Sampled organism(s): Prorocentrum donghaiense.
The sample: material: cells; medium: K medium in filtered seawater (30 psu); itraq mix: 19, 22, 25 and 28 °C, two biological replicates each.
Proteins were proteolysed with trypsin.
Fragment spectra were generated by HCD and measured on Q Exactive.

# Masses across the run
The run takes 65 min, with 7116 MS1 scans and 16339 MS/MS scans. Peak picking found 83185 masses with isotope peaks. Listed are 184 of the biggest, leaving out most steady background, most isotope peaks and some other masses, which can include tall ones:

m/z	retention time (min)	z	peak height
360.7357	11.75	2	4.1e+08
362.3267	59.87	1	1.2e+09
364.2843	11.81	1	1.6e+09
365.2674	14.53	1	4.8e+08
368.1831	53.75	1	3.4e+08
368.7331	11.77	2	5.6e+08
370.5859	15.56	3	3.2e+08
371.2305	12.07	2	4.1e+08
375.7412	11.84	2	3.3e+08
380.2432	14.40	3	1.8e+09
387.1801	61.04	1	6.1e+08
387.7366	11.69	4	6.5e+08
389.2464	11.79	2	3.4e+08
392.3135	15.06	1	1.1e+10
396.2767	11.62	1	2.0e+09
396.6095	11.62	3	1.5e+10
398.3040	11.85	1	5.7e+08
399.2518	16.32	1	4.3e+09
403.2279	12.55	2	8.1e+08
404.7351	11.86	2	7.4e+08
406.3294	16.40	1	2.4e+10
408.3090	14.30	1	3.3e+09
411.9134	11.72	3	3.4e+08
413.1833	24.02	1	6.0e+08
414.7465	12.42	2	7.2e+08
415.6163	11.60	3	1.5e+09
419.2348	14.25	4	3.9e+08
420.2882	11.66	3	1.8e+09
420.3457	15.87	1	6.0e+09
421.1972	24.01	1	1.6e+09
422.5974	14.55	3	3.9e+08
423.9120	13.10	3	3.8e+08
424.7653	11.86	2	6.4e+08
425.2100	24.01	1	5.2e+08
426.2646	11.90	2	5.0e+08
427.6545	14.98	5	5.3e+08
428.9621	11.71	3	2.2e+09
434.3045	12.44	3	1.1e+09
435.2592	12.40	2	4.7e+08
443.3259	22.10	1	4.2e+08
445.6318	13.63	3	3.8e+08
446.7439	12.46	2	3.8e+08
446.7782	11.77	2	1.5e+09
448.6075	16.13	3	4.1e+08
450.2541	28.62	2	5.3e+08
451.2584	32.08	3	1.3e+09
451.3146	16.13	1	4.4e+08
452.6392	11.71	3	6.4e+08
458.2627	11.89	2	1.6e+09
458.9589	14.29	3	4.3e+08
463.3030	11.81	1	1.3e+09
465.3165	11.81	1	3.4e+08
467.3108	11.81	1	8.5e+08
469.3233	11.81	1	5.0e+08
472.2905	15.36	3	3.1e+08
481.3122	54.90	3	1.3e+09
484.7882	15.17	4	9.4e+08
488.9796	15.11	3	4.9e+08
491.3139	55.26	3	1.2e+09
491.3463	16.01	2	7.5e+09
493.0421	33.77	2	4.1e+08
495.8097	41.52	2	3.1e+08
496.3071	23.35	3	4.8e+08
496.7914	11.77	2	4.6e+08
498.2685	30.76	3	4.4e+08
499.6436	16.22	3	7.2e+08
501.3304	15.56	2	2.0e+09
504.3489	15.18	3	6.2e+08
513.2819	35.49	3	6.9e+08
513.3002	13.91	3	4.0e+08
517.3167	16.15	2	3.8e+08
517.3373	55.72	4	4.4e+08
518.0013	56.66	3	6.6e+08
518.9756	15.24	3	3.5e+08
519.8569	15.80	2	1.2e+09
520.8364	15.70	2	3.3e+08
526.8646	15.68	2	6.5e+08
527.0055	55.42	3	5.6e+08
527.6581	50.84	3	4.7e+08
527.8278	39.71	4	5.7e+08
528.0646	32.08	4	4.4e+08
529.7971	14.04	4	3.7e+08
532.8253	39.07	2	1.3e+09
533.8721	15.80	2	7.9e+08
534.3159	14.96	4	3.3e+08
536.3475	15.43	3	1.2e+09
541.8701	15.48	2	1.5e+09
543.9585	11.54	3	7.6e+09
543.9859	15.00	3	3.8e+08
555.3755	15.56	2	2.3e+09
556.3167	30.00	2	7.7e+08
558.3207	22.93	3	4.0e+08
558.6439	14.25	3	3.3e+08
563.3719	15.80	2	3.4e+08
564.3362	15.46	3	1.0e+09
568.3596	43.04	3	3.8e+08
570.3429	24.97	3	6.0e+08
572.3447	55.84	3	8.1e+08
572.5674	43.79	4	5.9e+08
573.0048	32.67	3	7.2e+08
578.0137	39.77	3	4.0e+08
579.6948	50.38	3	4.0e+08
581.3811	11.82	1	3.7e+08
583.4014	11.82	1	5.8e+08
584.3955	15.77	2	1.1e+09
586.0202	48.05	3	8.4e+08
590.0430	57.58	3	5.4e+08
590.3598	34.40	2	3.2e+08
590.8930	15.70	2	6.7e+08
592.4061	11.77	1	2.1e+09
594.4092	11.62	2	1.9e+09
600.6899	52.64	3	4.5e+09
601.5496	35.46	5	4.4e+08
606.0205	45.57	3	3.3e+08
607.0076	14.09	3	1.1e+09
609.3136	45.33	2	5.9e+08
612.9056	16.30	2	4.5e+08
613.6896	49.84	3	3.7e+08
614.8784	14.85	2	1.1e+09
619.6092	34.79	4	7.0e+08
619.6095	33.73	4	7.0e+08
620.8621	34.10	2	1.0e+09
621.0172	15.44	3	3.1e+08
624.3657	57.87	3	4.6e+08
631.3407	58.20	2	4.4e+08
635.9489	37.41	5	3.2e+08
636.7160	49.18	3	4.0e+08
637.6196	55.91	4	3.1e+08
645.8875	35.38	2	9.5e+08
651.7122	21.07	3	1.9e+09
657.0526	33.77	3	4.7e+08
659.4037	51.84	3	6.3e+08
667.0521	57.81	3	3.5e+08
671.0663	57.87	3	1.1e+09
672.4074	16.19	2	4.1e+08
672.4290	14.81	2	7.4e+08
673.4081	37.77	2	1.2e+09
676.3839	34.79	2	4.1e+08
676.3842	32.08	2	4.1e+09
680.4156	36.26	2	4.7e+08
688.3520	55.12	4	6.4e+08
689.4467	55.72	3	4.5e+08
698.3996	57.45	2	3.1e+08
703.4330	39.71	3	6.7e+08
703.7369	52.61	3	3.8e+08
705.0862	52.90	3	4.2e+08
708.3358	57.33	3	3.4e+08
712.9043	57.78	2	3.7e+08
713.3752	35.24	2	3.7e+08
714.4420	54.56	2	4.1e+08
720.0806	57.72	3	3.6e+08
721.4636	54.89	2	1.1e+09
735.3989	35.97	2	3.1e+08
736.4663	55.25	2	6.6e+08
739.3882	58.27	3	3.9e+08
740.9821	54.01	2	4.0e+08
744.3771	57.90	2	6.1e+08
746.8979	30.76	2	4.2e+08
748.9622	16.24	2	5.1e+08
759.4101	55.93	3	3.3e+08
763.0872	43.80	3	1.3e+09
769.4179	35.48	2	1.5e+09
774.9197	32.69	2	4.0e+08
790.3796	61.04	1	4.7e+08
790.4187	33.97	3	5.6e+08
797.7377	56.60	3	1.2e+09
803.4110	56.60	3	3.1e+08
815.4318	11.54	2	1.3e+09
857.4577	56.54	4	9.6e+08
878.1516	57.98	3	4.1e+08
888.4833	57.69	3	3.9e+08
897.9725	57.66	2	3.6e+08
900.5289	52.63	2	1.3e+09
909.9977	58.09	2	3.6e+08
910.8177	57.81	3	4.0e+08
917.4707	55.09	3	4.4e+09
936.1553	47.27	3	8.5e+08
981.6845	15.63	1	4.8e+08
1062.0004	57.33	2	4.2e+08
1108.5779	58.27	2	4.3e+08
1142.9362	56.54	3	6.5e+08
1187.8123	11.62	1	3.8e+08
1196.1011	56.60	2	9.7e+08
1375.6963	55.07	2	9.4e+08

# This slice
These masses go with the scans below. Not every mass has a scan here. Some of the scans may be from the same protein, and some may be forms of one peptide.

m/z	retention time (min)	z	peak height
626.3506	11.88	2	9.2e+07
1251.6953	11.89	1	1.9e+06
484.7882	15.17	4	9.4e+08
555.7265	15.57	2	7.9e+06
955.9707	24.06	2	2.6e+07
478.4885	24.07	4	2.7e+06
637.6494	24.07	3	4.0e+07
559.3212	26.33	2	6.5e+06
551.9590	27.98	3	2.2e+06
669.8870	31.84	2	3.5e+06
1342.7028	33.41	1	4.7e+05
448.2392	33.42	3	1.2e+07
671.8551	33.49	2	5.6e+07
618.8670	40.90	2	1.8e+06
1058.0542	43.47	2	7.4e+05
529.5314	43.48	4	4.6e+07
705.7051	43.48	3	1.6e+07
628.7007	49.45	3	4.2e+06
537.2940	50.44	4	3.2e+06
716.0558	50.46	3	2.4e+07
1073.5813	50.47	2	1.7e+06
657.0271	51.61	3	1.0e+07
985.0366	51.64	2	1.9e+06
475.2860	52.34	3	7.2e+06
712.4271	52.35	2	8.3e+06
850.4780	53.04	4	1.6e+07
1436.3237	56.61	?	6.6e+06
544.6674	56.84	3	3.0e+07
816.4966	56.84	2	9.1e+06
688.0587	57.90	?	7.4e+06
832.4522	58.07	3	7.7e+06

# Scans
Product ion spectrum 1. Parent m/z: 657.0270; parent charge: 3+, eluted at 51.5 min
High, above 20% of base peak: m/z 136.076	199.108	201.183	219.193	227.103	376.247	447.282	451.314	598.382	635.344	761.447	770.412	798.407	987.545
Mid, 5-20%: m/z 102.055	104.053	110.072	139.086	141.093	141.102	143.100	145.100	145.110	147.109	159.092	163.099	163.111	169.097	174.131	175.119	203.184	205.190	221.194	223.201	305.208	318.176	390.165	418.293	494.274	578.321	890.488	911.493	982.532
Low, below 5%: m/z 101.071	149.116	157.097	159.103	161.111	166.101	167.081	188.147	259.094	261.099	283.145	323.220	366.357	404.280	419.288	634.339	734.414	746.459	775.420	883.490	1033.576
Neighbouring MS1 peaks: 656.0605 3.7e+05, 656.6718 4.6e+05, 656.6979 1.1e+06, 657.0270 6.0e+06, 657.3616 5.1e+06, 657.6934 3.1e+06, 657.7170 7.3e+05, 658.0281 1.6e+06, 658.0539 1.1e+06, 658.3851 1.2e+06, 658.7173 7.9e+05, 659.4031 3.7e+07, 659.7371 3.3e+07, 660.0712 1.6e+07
Best candidate: (+304.21)-AAMGYIAPEYFK(+304.21) (very strong)
Source protein: Chlorophyll a-chlorophyll c2-peridinin-protein (acpPC, A0A2U8YM03, Prorocentrum donghaiense)
Fragment annotation: 451.314 = y1, 598.382 = y2, 761.447 = y3, 890.488 = y4, 987.545 = y5, 494.274 = y5^2, 376.247 = b1, 447.282 = b2, 578.321 = b3, 635.344 = b4, 798.407 = b5, 911.493 = b6, 982.532 = b7, 419.288 = a2, 770.412 = a5, 141.102 = int(AP-28), 169.097 = int(AP), 199.108 = int(PE-28), 227.103 = int(PE), 390.165 = int(PEY), 102.055 = imm. E, 104.053 = imm. M, 136.076 = imm. Y, 305.208 = tag ion

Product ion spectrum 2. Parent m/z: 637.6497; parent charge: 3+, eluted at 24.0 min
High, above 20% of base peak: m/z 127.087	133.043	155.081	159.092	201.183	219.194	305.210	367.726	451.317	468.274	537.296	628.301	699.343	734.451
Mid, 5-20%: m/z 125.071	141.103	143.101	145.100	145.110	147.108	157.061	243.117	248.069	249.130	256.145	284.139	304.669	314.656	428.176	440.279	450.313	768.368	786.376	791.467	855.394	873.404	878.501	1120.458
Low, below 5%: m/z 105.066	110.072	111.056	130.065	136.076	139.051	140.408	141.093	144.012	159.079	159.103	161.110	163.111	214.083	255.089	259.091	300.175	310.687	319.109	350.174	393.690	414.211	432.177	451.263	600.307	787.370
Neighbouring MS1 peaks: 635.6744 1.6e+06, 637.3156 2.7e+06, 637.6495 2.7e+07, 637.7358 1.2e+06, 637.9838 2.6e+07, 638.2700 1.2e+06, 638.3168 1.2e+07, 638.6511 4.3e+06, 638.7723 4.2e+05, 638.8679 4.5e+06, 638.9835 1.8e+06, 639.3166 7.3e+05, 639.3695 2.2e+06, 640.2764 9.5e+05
Best candidate: (+304.21)-YC(+57.02)ASSC(+57.02)SGPWK(+304.21) (very strong)
Source protein: CSD domain-containing protein (PCOR1329_LOCUS3371, A0ABN9PK21, Prorocentrum cordatum)
Fragment annotation: 451.317 = y1, 734.451 = y3, 367.726 = y3^2, 791.467 = y4, 878.501 = y5, 468.274 = b1, 628.301 = b2, 699.343 = b3, 786.376 = b4, 873.404 = b5, 1120.458 = b7, 310.687 = y2-17^2, 768.368 = b4-18, 855.394 = b5-18, 440.279 = a1, 600.307 = a2, 127.087 = int(GP-28), 155.081 = int(GP), 248.069 = int(SC(+57.02)), 256.145 = int(PW-28), 284.139 = int(PW), 133.043 = imm. C(cam), 136.076 = imm. Y, 159.092 = imm. W, 305.210 = tag ion

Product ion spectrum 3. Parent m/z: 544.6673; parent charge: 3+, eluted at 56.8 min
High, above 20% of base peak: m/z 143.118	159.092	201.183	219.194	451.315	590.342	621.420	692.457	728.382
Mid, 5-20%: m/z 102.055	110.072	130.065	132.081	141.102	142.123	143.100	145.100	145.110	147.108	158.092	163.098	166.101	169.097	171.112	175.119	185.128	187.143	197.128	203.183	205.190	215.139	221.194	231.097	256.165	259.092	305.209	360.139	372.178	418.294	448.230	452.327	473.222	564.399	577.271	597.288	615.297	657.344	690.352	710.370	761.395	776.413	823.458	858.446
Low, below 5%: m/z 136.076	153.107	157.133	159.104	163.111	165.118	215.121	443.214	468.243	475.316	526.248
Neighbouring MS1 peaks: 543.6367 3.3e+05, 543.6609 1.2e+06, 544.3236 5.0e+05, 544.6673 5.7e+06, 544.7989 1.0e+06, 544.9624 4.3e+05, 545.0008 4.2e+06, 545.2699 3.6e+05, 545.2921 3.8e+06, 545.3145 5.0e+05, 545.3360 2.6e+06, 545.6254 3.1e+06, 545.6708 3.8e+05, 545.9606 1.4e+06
Best candidate: LTEEIAALVAGIK(+304.21) (very strong)
Source protein: a variant or close relative of Uncharacterized protein (PCOR1329_LOCUS33872, A0ABN9SYR4, Prorocentrum cordatum)
Fragment annotation: 451.315 = y1, 564.399 = y2, 621.420 = y3, 692.457 = y4, 215.139 = b2, 473.222 = b4, 657.344 = b6, 728.382 = b7, 197.128 = b2-18, 710.370 = b7-18, 823.458 = b8-18, 187.143 = a2, 256.165 = int(IAA), 360.139 = int(TEE), 372.178 = int(EEI), 443.214 = int(EEIA), 102.055 = imm. E, 305.209 = tag ion

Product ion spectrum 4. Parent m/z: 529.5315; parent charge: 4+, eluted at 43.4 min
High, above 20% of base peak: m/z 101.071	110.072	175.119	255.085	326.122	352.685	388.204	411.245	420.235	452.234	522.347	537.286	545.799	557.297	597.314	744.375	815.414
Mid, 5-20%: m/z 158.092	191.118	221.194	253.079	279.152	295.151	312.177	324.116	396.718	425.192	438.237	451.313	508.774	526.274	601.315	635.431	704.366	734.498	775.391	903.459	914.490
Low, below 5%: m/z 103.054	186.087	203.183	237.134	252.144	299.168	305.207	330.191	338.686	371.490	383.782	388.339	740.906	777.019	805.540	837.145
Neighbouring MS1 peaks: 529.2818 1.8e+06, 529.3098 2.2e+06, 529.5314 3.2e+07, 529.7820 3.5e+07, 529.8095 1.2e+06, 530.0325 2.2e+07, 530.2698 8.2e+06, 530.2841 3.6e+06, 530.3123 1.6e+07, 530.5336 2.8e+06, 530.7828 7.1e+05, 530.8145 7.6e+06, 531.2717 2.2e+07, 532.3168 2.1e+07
Best candidate: (+304.21)-DHFAQIGQVAFADVHR (very strong)
Source protein: RRM domain-containing protein (PCOR1329_LOCUS21793, A0ABN9RLC1, Prorocentrum cordatum)
Fragment annotation: 175.119 = y1, 312.177 = y2, 411.245 = y3, 526.274 = y4, 597.314 = y5, 744.375 = y6, 815.414 = y7, 914.490 = y8, 420.235 = b1, 557.297 = b2, 279.152 = b2^2, 704.366 = b3, 352.685 = b3^2, 775.391 = b4, 388.204 = b4^2, 903.459 = b5, 452.234 = b5^2, 508.774 = b6^2, 537.286 = b7^2, 601.315 = b8^2, 158.092 = y1-17, 295.151 = y2-17, 186.087 = int(GQ), 237.134 = int(VH), 299.168 = int(QIG), 101.071 = imm. Q, 110.072 = imm. H

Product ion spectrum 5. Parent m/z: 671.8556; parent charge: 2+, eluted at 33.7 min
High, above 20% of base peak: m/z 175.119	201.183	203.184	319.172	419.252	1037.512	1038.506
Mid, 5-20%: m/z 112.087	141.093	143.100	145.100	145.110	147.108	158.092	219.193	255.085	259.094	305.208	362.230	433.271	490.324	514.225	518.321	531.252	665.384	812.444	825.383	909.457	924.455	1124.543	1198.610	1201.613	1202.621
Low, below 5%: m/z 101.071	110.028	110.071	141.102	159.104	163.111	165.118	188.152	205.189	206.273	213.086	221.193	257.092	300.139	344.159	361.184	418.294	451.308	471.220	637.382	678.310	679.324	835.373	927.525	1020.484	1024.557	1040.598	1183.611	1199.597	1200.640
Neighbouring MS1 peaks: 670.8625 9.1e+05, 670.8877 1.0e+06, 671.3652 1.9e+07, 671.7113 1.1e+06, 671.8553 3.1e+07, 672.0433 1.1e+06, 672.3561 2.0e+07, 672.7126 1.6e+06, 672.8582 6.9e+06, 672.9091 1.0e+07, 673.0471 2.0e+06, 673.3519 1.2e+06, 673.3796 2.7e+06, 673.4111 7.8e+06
Best candidate: (+304.21)-NVFFPDGSR (very strong)
Source protein: Uncharacterized protein (PCOR1329_LOCUS80949, A0ABN9Y2A2, Prorocentrum cordatum)
Fragment annotation: 175.119 = y1, 319.172 = y3, 531.252 = y5, 678.310 = y6, 825.383 = y7, 924.455 = y8, 419.252 = b1, 518.321 = b2, 665.384 = b3, 1024.557 = b6, 158.092 = y1-17, 514.225 = y5-17, 490.324 = a2, 213.086 = int(PD), 112.087 = imm. R-17

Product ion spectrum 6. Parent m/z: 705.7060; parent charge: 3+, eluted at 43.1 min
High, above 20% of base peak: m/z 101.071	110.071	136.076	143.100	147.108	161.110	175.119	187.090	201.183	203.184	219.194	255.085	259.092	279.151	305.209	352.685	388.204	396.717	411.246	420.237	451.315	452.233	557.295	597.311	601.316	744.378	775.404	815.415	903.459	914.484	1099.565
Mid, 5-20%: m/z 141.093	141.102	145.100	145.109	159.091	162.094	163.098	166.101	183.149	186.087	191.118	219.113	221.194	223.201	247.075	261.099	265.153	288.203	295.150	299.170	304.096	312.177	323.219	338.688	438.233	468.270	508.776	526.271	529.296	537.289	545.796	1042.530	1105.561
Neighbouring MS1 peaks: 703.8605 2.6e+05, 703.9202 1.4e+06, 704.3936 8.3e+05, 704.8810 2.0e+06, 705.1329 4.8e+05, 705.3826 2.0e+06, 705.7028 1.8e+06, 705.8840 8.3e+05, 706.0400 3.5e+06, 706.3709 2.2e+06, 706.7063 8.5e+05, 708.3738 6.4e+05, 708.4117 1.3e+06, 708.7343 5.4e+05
Same neutral mass as scan 4, at another charge and at about the same time. Recurring here: scan 4's y1, y2, y3, y4, y5, y6, y7 and y8.
Best candidate: (+304.21)-DHFAQIGQVAFADVHR (very strong)
Source protein: RRM domain-containing protein (PCOR1329_LOCUS21793, A0ABN9RLC1, Prorocentrum cordatum)
Fragment annotation: 175.119 = y1, 312.177 = y2, 411.246 = y3, 526.271 = y4, 597.311 = y5, 744.378 = y6, 815.415 = y7, 914.484 = y8, 1042.530 = y9, 1099.565 = y10, 420.237 = b1, 557.295 = b2, 279.151 = b2^2, 352.685 = b3^2, 775.404 = b4, 388.204 = b4^2, 903.459 = b5, 452.233 = b5^2, 508.776 = b6^2, 537.289 = b7^2, 601.316 = b8^2, 295.150 = y2-17, 529.296 = a2, 186.087 = int(GQ), 191.118 = int(FA-28), 219.113 = int(FA), 299.170 = int(QIG), 101.071 = imm. Q, 110.071 = imm. H, 305.209 = tag ion

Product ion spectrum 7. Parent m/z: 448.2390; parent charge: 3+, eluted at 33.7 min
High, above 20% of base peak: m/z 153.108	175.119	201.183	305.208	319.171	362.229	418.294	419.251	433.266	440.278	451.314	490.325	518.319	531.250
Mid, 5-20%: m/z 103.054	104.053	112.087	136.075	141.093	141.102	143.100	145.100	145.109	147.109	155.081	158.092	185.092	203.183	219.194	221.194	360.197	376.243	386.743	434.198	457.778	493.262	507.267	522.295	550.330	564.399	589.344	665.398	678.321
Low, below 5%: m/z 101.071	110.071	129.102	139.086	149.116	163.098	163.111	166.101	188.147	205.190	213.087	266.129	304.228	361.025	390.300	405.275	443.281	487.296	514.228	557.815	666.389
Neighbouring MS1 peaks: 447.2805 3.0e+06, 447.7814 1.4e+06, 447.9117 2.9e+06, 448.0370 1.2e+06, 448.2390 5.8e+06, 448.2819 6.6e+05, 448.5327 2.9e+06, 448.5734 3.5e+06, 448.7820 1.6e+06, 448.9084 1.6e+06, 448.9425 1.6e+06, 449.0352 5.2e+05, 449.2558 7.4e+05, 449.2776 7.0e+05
Same neutral mass as scan 5, at another charge and at about the same time. The peaks in common include that scan's b1, b2, b3, y1, y3, y5 and y6.
Best candidate: (+304.21)-NVFFPDGSR (very strong)
Source protein: Uncharacterized protein (PCOR1329_LOCUS80949, A0ABN9Y2A2, Prorocentrum cordatum)
Fragment annotation: 175.119 = y1, 319.171 = y3, 434.198 = y4, 531.250 = y5, 266.129 = y5^2, 678.321 = y6, 419.251 = b1, 518.319 = b2, 665.398 = b3, 158.092 = y1-17, 514.228 = y5-17, 490.325 = a2, 112.087 = imm. R-17

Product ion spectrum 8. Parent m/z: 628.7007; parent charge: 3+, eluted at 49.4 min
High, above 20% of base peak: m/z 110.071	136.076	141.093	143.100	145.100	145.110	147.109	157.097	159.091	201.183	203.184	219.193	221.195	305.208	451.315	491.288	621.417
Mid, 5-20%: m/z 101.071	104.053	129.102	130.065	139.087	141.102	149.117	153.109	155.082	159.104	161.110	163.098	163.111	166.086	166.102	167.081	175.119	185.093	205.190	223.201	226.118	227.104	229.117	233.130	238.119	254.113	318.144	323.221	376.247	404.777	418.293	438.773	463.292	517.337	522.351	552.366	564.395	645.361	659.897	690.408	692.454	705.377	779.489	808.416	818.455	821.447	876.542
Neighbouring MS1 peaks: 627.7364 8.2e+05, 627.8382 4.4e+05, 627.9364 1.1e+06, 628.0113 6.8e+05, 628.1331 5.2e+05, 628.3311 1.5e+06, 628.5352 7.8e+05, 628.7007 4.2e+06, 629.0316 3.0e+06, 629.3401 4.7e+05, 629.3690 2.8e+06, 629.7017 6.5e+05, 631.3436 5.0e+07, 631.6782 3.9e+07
Best candidate: (+304.21)-WPGYLSPSAGLK(+304.21) (very strong)
Source protein: Chlorophyll a-chlorophyll c2-peridinin-protein (acpPC, A0A2U8YM03, Prorocentrum donghaiense)
Fragment annotation: 451.315 = y1, 564.395 = y2, 621.417 = y3, 692.454 = y4, 779.489 = y5, 876.542 = y6, 438.773 = y6^2, 491.288 = b1, 645.361 = b3, 808.416 = b4, 463.292 = a1, 318.144 = int(PGY), 136.076 = imm. Y, 159.091 = imm. W, 305.208 = tag ion

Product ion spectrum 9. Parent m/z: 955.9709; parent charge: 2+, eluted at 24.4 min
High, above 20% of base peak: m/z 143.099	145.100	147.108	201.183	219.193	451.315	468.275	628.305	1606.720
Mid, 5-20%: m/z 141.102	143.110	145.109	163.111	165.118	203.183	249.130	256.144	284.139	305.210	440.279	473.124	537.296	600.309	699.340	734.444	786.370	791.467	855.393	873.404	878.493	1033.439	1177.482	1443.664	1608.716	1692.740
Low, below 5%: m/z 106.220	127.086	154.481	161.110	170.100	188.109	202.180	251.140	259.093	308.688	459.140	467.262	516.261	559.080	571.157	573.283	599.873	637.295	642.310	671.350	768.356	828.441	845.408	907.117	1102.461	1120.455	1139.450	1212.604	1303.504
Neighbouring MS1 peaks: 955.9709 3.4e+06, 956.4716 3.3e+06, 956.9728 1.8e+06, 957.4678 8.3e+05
Same neutral mass as scan 2, at another charge and at about the same time. Shared peaks include scan 2's b3, b4, b5, b7, y1, y3, y4 and y5.
Best candidate: (+304.21)-YC(+57.02)ASSC(+57.02)SGPWK(+304.21) (very strong)
Source protein: CSD domain-containing protein (PCOR1329_LOCUS3371, A0ABN9PK21, Prorocentrum cordatum)
Fragment annotation: 451.315 = y1, 734.444 = y3, 791.467 = y4, 878.493 = y5, 1212.604 = y8, 642.310 = y9^2, 1443.664 = y10, 468.275 = b1, 628.305 = b2, 699.340 = b3, 786.370 = b4, 873.404 = b5, 1033.439 = b6, 1120.455 = b7, 1177.482 = b8, 768.356 = b4-18, 855.393 = b5-18, 1102.461 = b7-18, 440.279 = a1, 600.309 = a2, 671.350 = a3, 845.408 = a5, 305.210 = tag ion

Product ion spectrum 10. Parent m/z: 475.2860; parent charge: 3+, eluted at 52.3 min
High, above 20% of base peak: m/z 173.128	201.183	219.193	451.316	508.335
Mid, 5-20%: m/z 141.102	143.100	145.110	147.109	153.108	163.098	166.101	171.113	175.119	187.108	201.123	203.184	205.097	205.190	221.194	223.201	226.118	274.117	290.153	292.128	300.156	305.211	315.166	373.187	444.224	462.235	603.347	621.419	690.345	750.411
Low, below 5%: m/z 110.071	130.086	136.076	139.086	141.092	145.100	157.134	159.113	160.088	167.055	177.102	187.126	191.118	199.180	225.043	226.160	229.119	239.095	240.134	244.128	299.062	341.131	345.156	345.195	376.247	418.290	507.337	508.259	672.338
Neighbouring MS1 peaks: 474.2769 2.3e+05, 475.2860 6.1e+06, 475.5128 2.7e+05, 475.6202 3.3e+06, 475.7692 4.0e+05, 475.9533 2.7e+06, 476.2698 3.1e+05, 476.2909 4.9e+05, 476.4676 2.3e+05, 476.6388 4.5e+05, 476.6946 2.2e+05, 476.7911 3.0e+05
Best candidate: FGSVALDIIGK(+304.21) (very strong)
Source protein: Uncharacterized protein (PCOR1329_LOCUS20838, A0ABN9RK70, Prorocentrum cordatum)
Fragment annotation: 451.316 = y1, 226.160 = y1^2, 508.335 = y2, 621.419 = y3, 205.097 = b2, 292.128 = b3, 462.235 = b5, 690.345 = b7, 274.117 = b3-18, 373.187 = b4-18, 444.224 = b5-18, 672.338 = b7-18, 177.102 = a2, 226.118 = int(GSV-18), 244.128 = int(GSV), 300.156 = int(ALD), 315.166 = int(GSVA), 305.211 = tag ion

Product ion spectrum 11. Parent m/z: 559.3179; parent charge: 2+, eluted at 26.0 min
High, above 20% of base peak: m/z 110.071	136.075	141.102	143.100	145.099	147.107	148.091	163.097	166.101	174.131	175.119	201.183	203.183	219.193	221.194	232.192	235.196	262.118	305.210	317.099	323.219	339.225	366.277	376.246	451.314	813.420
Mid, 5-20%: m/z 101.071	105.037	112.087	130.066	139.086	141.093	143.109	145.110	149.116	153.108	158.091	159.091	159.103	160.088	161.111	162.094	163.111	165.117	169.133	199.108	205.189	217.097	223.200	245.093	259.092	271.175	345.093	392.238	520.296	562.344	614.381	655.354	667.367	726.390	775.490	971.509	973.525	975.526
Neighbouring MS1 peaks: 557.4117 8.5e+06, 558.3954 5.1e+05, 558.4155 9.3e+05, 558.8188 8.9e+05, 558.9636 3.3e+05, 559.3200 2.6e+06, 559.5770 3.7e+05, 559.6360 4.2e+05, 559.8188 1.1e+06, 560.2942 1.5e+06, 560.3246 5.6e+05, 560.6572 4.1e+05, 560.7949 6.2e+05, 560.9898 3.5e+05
Best candidate: (+304.21)-SAGFYIR (strong)
Source protein: DNA/RNA-binding protein Alba-like domain-containing protein (PCOR1329_LOCUS39511, A0ABN9TIV6, Prorocentrum cordatum)
Fragment annotation: 175.119 = y1, 655.354 = y5, 726.390 = y6, 392.238 = b1, 520.296 = b3, 667.367 = b4, 158.091 = y1-17, 271.175 = y2-17, 112.087 = imm. R-17, 136.075 = imm. Y, 305.210 = tag ion

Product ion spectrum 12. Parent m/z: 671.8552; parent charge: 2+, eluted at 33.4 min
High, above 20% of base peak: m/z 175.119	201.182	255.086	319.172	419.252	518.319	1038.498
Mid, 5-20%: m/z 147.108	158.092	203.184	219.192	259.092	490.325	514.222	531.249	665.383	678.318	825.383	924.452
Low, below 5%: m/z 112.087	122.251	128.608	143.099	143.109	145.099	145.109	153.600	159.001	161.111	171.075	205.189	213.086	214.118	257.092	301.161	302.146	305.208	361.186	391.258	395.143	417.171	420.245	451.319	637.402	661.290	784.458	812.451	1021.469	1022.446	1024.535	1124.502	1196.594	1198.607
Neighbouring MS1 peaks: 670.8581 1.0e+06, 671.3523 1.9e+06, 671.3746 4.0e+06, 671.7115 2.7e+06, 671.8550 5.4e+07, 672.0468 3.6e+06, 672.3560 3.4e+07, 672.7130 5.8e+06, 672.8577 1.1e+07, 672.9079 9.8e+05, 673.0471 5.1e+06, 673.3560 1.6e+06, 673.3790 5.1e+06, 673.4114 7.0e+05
The same neutral mass as scan 7, at another charge and at about the same time. Shared peaks include that scan's b1, b2, b3, y1, y3, y5 and y6.
Best candidate: (+304.21)-NVFFPDGSR (very strong)
Source protein: Uncharacterized protein (PCOR1329_LOCUS80949, A0ABN9Y2A2, Prorocentrum cordatum)
Fragment annotation: 175.119 = y1, 319.172 = y3, 531.249 = y5, 678.318 = y6, 825.383 = y7, 924.452 = y8, 419.252 = b1, 518.319 = b2, 665.383 = b3, 812.451 = b4, 1024.535 = b6, 158.092 = y1-17, 301.161 = y3-18, 302.146 = y3-17, 417.171 = y4-17, 514.222 = y5-17, 661.290 = y6-17, 391.258 = a1, 490.325 = a2, 637.402 = a3, 784.458 = a4, 213.086 = int(PD), 112.087 = imm. R-17, 305.208 = tag ion

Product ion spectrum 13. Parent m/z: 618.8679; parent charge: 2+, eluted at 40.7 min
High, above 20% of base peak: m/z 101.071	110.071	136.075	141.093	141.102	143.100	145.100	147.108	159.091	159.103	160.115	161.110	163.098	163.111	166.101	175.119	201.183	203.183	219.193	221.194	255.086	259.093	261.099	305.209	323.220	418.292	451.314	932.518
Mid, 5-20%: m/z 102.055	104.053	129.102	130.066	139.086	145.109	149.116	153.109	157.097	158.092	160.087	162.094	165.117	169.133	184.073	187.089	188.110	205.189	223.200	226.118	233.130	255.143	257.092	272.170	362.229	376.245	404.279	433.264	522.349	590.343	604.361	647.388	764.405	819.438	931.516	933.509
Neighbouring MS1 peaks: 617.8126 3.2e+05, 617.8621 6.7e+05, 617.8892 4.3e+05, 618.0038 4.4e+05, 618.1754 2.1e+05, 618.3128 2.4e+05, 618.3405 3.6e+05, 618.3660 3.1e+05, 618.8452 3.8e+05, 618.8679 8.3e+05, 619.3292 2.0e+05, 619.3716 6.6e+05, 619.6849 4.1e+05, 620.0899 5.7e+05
Best candidate: (+304.21)-IGDVYLPR (weak); or (+304.21)-IGDVYIPR (weak)
Leucine and isoleucine cannot be told apart here.
Source protein: RRM domain-containing protein (PCOR1329_LOCUS28750, A0ABN9SGZ7, Prorocentrum cordatum)
Fragment annotation (top candidate): 175.119 = y1, 272.170 = y2, 647.388 = y5, 819.438 = y7, 418.292 = b1, 590.343 = b3, 158.092 = y1-17, 255.143 = y2-17, 136.075 = imm. Y

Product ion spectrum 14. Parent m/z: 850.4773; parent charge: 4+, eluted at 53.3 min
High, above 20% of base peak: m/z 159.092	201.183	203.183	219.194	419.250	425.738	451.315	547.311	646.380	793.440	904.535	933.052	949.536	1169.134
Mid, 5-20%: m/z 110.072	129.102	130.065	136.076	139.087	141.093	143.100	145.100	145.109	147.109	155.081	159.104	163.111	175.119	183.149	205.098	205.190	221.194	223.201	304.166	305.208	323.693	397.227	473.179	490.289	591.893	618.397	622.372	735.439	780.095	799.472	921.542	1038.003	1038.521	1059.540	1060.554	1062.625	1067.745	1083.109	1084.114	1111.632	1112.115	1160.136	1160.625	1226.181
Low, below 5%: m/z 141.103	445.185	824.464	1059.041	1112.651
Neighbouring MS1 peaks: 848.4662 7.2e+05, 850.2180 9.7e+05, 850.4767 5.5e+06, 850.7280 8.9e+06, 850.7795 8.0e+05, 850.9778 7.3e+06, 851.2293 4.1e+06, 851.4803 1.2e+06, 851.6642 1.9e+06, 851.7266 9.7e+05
Best candidate: (+304.21)-QGGVESPGLFVAAYDK(+304.21)LVAEVAERQR isolated at M+1 (weak)
Source protein: fructose-bisphosphate aldolase (PCOR1329_LOCUS50100, A0ABN9UNC9, Prorocentrum cordatum), if the peptide is right
Fragment annotation: 175.119 = y1, 490.289 = b2, 547.311 = b3, 646.380 = b4, 136.076 = imm. Y

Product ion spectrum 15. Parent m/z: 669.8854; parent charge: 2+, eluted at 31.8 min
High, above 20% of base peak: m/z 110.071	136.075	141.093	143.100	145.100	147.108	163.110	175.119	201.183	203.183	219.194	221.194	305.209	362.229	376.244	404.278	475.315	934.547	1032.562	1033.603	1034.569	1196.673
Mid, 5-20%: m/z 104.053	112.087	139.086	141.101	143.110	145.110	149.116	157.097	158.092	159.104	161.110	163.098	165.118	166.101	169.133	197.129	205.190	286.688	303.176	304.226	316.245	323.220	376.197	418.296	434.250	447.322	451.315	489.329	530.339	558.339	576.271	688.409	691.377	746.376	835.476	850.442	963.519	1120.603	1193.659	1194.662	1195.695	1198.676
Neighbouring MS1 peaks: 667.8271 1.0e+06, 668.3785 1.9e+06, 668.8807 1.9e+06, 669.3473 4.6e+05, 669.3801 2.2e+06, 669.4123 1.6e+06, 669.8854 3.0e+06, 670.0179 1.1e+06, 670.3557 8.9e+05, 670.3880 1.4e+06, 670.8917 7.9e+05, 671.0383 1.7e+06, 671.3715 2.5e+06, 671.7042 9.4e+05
Best candidate: (+304.21)-AIYENIGVR (weak)
Source protein: Uncharacterized protein (PCOR1329_LOCUS54649, A0ABN9V5G4, Prorocentrum cordatum), if the peptide is right
Fragment annotation: 175.119 = y1, 558.339 = y5, 850.442 = y7, 963.519 = y8, 376.244 = b1, 489.329 = b2, 158.092 = y1-17, 112.087 = imm. R-17, 136.075 = imm. Y, 305.209 = tag ion

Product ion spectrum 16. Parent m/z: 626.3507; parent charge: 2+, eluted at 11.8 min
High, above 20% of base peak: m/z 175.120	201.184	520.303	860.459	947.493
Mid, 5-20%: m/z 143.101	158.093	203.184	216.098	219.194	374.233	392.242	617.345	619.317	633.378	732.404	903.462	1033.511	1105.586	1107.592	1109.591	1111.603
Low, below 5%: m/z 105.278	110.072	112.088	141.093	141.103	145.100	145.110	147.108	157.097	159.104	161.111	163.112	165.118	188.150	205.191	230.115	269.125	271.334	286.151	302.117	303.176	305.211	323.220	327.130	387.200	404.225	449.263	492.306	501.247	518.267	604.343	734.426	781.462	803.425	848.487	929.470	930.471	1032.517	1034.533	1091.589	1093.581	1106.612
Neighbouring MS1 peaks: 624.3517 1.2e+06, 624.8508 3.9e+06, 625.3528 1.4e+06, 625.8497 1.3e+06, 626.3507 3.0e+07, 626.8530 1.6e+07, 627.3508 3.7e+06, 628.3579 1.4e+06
Best candidate: (+304.21)-SGAITNTQR (very strong)
Source protein: Phosphoglycerate kinase (PCOR1329_LOCUS20722, A0ABN9RH77, Prorocentrum cordatum)
Fragment annotation: 175.120 = y1, 303.176 = y2, 404.225 = y3, 518.267 = y4, 619.317 = y5, 732.404 = y6, 803.425 = y7, 860.459 = y8, 392.242 = b1, 449.263 = b2, 520.303 = b3, 633.378 = b4, 734.426 = b5, 848.487 = b6, 158.093 = y1-17, 286.151 = y2-17, 387.200 = y3-17, 501.247 = y4-17, 492.306 = a3, 617.345 = precursor-18^2, 112.088 = imm. R-17, 305.211 = tag ion

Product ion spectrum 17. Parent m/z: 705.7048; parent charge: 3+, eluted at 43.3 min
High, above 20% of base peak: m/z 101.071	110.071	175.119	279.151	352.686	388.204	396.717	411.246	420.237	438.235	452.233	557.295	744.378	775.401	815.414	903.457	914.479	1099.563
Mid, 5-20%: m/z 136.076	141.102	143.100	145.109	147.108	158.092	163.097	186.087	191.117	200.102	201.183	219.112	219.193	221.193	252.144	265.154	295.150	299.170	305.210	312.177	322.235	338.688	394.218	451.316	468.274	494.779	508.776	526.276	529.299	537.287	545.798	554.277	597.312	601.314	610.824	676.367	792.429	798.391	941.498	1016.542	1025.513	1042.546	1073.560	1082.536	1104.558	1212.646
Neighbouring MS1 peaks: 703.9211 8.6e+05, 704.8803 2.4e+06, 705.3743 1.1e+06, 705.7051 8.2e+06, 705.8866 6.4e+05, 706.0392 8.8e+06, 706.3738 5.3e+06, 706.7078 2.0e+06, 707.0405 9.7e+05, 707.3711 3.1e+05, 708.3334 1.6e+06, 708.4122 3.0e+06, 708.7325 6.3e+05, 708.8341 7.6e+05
Same precursor as scan 6 and at about the same time. Recurring here: that scan's y3, y4, y5, y6, y7, y8, y9 and y10.
Best candidate: (+304.21)-DHFAQIGQVAFADVHR (very strong)
Source protein: RRM domain-containing protein (PCOR1329_LOCUS21793, A0ABN9RLC1, Prorocentrum cordatum)
Fragment annotation: 175.119 = y1, 312.177 = y2, 411.246 = y3, 526.276 = y4, 597.312 = y5, 744.378 = y6, 815.414 = y7, 914.479 = y8, 1042.546 = y9, 1099.563 = y10, 1212.646 = y11, 420.237 = b1, 557.295 = b2, 279.151 = b2^2, 352.686 = b3^2, 775.401 = b4, 388.204 = b4^2, 903.457 = b5, 452.233 = b5^2, 1016.542 = b6, 508.776 = b6^2, 1073.560 = b7, 537.287 = b7^2, 601.314 = b8^2, 158.092 = y1-17, 295.150 = y2-17, 394.218 = y3-17, 798.391 = y7-17, 1025.513 = y9-17, 1082.536 = y10-17, 529.299 = a2, 676.367 = a3, 186.087 = int(GQ), 191.117 = int(FA-28), 200.102 = int(AQ), 219.112 = int(FA), 299.170 = int(QIG), 101.071 = imm. Q, 110.071 = imm. H, 305.210 = tag ion

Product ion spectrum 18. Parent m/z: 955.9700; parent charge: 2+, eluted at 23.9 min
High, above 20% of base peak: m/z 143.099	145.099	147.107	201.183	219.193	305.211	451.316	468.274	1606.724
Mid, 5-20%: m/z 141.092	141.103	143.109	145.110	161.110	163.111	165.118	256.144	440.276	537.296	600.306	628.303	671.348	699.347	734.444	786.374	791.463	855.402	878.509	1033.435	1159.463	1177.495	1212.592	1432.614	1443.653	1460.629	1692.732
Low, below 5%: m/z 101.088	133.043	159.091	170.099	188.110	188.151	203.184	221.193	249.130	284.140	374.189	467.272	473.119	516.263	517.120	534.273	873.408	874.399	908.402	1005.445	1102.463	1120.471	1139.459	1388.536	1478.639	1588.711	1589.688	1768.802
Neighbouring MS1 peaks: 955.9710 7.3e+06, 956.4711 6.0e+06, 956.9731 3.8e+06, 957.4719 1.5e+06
Same precursor as scan 9. The peaks in common include that scan's b7, b8, y1, y3, y4, y5, y8 and y10.
Best candidate: (+304.21)-YC(+57.02)ASSC(+57.02)SGPWK(+304.21) (very strong)
Source protein: CSD domain-containing protein (PCOR1329_LOCUS3371, A0ABN9PK21, Prorocentrum cordatum)
Fragment annotation: 451.316 = y1, 734.444 = y3, 791.463 = y4, 878.509 = y5, 1212.592 = y8, 1443.653 = y10, 468.274 = b1, 628.303 = b2, 699.347 = b3, 786.374 = b4, 873.408 = b5, 1033.435 = b6, 1120.471 = b7, 1177.495 = b8, 1460.629 = b10, 855.402 = b5-18, 1102.463 = b7-18, 1159.463 = b8-18, 440.276 = a1, 600.306 = a2, 671.348 = a3, 1005.445 = a6, 133.043 = imm. C(cam), 159.091 = imm. W, 305.211 = tag ion

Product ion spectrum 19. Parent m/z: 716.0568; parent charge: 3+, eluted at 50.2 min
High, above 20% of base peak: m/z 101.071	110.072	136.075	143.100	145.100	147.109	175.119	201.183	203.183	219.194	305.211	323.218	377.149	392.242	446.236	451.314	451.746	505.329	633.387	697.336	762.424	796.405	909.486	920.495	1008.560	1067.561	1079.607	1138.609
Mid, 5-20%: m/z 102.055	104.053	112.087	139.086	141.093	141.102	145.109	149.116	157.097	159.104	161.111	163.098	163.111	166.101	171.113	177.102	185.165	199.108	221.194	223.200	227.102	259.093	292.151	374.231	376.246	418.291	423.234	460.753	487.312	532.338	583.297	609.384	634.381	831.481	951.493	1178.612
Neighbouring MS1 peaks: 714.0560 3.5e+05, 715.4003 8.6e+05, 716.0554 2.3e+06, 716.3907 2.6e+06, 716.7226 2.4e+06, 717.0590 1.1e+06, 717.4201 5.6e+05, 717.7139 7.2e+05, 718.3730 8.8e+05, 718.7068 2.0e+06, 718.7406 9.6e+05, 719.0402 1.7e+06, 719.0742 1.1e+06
Best candidate: (+304.21)-SLQETGFAVLVNHGVDR (very strong)
Source protein: Fe2OG dioxygenase domain-containing protein (PCOR1329_LOCUS78608, A0ABN9XPD1, Prorocentrum cordatum)
Fragment annotation: 175.119 = y1, 446.236 = y4, 583.297 = y5, 292.151 = y5^2, 697.336 = y6, 796.405 = y7, 909.486 = y8, 1008.560 = y9, 1079.607 = y10, 392.242 = b1, 505.329 = b2, 633.387 = b3, 762.424 = b4, 920.495 = b6, 1067.561 = b7, 1138.609 = b8, 487.312 = b2-18, 157.097 = int(GV), 171.113 = int(AV), 101.071 = imm. Q, 102.055 = imm. E, 110.072 = imm. H, 112.087 = imm. R-17, 305.211 = tag ion

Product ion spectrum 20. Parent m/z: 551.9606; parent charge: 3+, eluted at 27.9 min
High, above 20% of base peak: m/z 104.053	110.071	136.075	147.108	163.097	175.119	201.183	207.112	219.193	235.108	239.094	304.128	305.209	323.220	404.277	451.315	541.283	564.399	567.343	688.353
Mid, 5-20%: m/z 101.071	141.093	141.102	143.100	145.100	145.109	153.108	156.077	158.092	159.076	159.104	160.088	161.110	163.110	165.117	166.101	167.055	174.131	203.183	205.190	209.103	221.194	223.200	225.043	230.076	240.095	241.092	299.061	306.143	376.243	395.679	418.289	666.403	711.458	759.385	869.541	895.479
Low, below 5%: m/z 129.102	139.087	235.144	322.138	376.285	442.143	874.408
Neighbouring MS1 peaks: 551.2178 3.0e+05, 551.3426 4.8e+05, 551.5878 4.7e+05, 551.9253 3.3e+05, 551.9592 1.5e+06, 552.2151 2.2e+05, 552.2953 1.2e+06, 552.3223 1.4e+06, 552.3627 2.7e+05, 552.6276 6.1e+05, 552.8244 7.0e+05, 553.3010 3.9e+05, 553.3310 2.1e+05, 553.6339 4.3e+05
Best candidate: (+304.21)-VYVNDAFGTAHR (very strong)
Source protein: Phosphoglycerate kinase (PCOR1329_LOCUS20722, A0ABN9RH77, Prorocentrum cordatum)
Fragment annotation: 175.119 = y1, 541.283 = y5, 688.353 = y6, 759.385 = y7, 874.408 = y8, 404.277 = b1, 567.343 = b2, 666.403 = b3, 895.479 = b5, 158.092 = y1-17, 376.285 = a1, 306.143 = int(FGT), 110.071 = imm. H, 136.075 = imm. Y, 305.209 = tag ion

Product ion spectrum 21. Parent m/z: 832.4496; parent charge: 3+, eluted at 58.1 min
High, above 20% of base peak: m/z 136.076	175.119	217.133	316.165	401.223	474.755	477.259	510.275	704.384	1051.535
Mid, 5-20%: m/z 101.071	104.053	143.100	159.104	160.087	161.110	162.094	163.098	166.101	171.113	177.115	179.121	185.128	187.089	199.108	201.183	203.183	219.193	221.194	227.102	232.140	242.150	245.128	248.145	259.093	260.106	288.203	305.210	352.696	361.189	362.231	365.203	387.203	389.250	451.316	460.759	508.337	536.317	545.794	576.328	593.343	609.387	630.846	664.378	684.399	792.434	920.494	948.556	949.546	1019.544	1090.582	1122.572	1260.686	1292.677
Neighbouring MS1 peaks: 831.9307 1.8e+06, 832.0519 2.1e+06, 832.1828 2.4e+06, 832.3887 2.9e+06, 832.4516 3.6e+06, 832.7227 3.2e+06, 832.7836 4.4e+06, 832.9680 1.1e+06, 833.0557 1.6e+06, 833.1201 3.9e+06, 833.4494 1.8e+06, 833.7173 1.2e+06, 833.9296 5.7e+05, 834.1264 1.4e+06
Best candidate: (+304.21)-GDVQPFAALGLAM(+15.99)QQAGFVVR (very strong)
Source protein: Erythromycin biosynthesis protein CIII-like C-terminal domain-containing protein (PCOR1329_LOCUS75135, A0ABN9XF67, Prorocentrum cordatum)
Fragment annotation: 175.119 = y1, 1051.535 = y9, 1122.572 = y10, 1292.677 = y12, 362.231 = b1, 477.259 = b2, 576.328 = b3, 704.384 = b4, 1019.544 = b7, 1090.582 = b8, 1260.686 = b10, 242.150 = int(ALG), 316.165 = int(PFA), 387.203 = int(PFAA), 101.071 = imm. Q, 104.053 = imm. M, 305.210 = tag ion

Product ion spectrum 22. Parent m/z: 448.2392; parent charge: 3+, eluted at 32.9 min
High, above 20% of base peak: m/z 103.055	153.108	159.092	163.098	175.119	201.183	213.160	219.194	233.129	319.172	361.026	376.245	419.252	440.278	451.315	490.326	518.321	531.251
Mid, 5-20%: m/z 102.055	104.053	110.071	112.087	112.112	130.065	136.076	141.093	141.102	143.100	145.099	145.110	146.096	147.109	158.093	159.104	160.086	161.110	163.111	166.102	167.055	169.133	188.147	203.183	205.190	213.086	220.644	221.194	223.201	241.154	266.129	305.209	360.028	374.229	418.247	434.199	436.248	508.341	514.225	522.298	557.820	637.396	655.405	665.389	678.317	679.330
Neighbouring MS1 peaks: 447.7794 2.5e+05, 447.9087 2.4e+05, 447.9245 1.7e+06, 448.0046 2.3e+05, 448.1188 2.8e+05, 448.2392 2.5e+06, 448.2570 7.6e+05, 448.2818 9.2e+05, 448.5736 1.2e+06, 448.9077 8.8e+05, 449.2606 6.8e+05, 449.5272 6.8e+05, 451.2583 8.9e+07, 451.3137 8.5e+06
The same neutral mass as scan 12, in a different charge state. Shared peaks include that scan's b1, b2, b3, y1, y3, y5 and y6.
Best candidate: (+304.21)-NVFFPDGSR (very strong)
Source protein: Uncharacterized protein (PCOR1329_LOCUS80949, A0ABN9Y2A2, Prorocentrum cordatum)
Fragment annotation: 175.119 = y1, 319.172 = y3, 434.199 = y4, 531.251 = y5, 266.129 = y5^2, 678.317 = y6, 419.252 = b1, 518.321 = b2, 665.389 = b3, 158.093 = y1-17, 514.225 = y5-17, 490.326 = a2, 637.396 = a3, 112.087 = imm. R-17, 305.209 = tag ion

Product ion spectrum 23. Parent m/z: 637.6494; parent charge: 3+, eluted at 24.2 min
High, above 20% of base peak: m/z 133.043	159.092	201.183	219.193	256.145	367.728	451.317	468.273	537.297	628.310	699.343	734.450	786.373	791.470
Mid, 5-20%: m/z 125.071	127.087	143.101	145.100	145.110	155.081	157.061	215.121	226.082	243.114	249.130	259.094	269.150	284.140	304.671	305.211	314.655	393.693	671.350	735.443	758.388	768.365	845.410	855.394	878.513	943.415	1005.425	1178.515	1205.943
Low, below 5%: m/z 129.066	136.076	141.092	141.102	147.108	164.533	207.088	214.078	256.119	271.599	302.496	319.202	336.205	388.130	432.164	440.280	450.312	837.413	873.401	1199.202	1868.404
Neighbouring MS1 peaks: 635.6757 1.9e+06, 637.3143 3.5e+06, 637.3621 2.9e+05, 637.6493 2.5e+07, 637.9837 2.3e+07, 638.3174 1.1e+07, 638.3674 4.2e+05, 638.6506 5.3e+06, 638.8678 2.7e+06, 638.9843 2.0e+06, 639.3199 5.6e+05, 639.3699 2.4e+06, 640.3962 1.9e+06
The same neutral mass as scan 9, at another charge and at about the same time. The peaks in common include that scan's b1, b2, b3, b4, b5, y1, y3 and y4.
Best candidate: (+304.21)-YC(+57.02)ASSC(+57.02)SGPWK(+304.21) (very strong)
Source protein: CSD domain-containing protein (PCOR1329_LOCUS3371, A0ABN9PK21, Prorocentrum cordatum)
Fragment annotation: 451.317 = y1, 319.202 = y2^2, 734.450 = y3, 367.728 = y3^2, 791.470 = y4, 468.273 = b1, 628.310 = b2, 699.343 = b3, 786.373 = b4, 873.401 = b5, 768.365 = b4-18, 855.394 = b5-18, 440.280 = a1, 671.350 = a3, 845.410 = a5, 127.087 = int(GP-28), 155.081 = int(GP), 256.145 = int(PW-28), 284.140 = int(PW), 133.043 = imm. C(cam), 136.076 = imm. Y, 159.092 = imm. W, 305.211 = tag ion

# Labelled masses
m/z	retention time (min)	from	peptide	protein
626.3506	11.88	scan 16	(+304.21)-SGAITNTQR	Phosphoglycerate kinase (A0ABN9RH77)
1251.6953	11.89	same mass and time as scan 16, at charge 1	(+304.21)-SGAITNTQR	Phosphoglycerate kinase (A0ABN9RH77)
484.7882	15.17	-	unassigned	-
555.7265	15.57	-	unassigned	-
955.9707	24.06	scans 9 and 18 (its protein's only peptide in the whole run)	(+304.21)-YC(+57.02)ASSC(+57.02)SGPWK(+304.21)	CSD domain-containing protein (A0ABN9PK21) (rests on one peptide)
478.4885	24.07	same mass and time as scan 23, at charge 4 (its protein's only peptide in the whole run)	(+304.21)-YC(+57.02)ASSC(+57.02)SGPWK(+304.21)	CSD domain-containing protein (A0ABN9PK21) (rests on one peptide)
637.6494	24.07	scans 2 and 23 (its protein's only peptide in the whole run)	(+304.21)-YC(+57.02)ASSC(+57.02)SGPWK(+304.21)	CSD domain-containing protein (A0ABN9PK21) (rests on one peptide)
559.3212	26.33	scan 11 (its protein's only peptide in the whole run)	(+304.21)-SAGFYIR	DNA/RNA-binding protein Alba-like domain-containing protein (A0ABN9TIV6) (rests on one peptide)
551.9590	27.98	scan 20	(+304.21)-VYVNDAFGTAHR	Phosphoglycerate kinase (A0ABN9RH77)
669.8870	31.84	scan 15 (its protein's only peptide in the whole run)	(+304.21)-AIYENIGVR (uncertain)	Uncharacterized protein (A0ABN9V5G4), if the peptide is right (rests on one peptide)
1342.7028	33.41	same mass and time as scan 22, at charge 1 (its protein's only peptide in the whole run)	(+304.21)-NVFFPDGSR	Uncharacterized protein (A0ABN9Y2A2) (rests on one peptide)
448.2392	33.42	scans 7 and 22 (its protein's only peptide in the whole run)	(+304.21)-NVFFPDGSR	Uncharacterized protein (A0ABN9Y2A2) (rests on one peptide)
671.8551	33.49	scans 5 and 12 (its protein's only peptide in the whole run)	(+304.21)-NVFFPDGSR	Uncharacterized protein (A0ABN9Y2A2) (rests on one peptide)
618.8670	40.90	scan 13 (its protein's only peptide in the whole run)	(+304.21)-IGDVYLPR (I or L uncertain)	RRM domain-containing protein (A0ABN9SGZ7) (rests on one peptide)
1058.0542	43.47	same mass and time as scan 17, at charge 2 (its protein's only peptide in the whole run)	(+304.21)-DHFAQIGQVAFADVHR	RRM domain-containing protein (A0ABN9RLC1) (rests on one peptide)
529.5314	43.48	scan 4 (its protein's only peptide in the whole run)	(+304.21)-DHFAQIGQVAFADVHR	RRM domain-containing protein (A0ABN9RLC1) (rests on one peptide)
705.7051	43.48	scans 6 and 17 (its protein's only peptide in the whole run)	(+304.21)-DHFAQIGQVAFADVHR	RRM domain-containing protein (A0ABN9RLC1) (rests on one peptide)
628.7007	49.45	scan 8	(+304.21)-WPGYLSPSAGLK(+304.21)	acpPC
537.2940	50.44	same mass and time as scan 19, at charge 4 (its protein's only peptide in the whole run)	(+304.21)-SLQETGFAVLVNHGVDR	Fe2OG dioxygenase domain-containing protein (A0ABN9XPD1) (rests on one peptide)
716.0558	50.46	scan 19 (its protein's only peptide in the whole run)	(+304.21)-SLQETGFAVLVNHGVDR	Fe2OG dioxygenase domain-containing protein (A0ABN9XPD1) (rests on one peptide)
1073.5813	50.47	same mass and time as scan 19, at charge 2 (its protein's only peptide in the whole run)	(+304.21)-SLQETGFAVLVNHGVDR	Fe2OG dioxygenase domain-containing protein (A0ABN9XPD1) (rests on one peptide)
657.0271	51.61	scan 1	(+304.21)-AAMGYIAPEYFK(+304.21)	acpPC
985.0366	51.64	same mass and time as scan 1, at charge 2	(+304.21)-AAMGYIAPEYFK(+304.21)	acpPC
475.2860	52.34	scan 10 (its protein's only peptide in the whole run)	FGSVALDIIGK(+304.21)	Uncharacterized protein (A0ABN9RK70) (rests on one peptide)
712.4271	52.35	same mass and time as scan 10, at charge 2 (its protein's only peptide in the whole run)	FGSVALDIIGK(+304.21)	Uncharacterized protein (A0ABN9RK70) (rests on one peptide)
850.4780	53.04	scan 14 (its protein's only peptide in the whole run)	(+304.21)-QGGVESPGLFVAAYDK(+304.21)LVAEVAERQR isolated at M+1 (only a guess)	fructose-bisphosphate aldolase (A0ABN9UNC9), if the peptide is right (rests on one peptide)
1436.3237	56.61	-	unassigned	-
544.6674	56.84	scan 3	LTEEIAALVAGIK(+304.21)	a variant or close relative of Uncharacterized protein (A0ABN9SYR4)
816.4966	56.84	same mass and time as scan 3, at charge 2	LTEEIAALVAGIK(+304.21)	a variant or close relative of Uncharacterized protein (A0ABN9SYR4)
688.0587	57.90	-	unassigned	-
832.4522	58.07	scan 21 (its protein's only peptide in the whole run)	(+304.21)-GDVQPFAALGLAM(+15.99)QQAGFVVR	Erythromycin biosynthesis protein CIII-like C-terminal domain-containing protein (A0ABN9XF67) (rests on one peptide)

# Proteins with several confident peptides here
- Scans 1 and 8: 2 peptides of Chlorophyll a-chlorophyll c2-peridinin-protein (acpPC, A0A2U8YM03, Prorocentrum donghaiense). These scans cover residues 375-398 of its 498 residues.
- Scans 16 and 20: 2 peptides of Phosphoglycerate kinase (PCOR1329_LOCUS20722, A0ABN9RH77, Prorocentrum cordatum). These scans cover residues 33-41 and 161-172 of its 422 residues.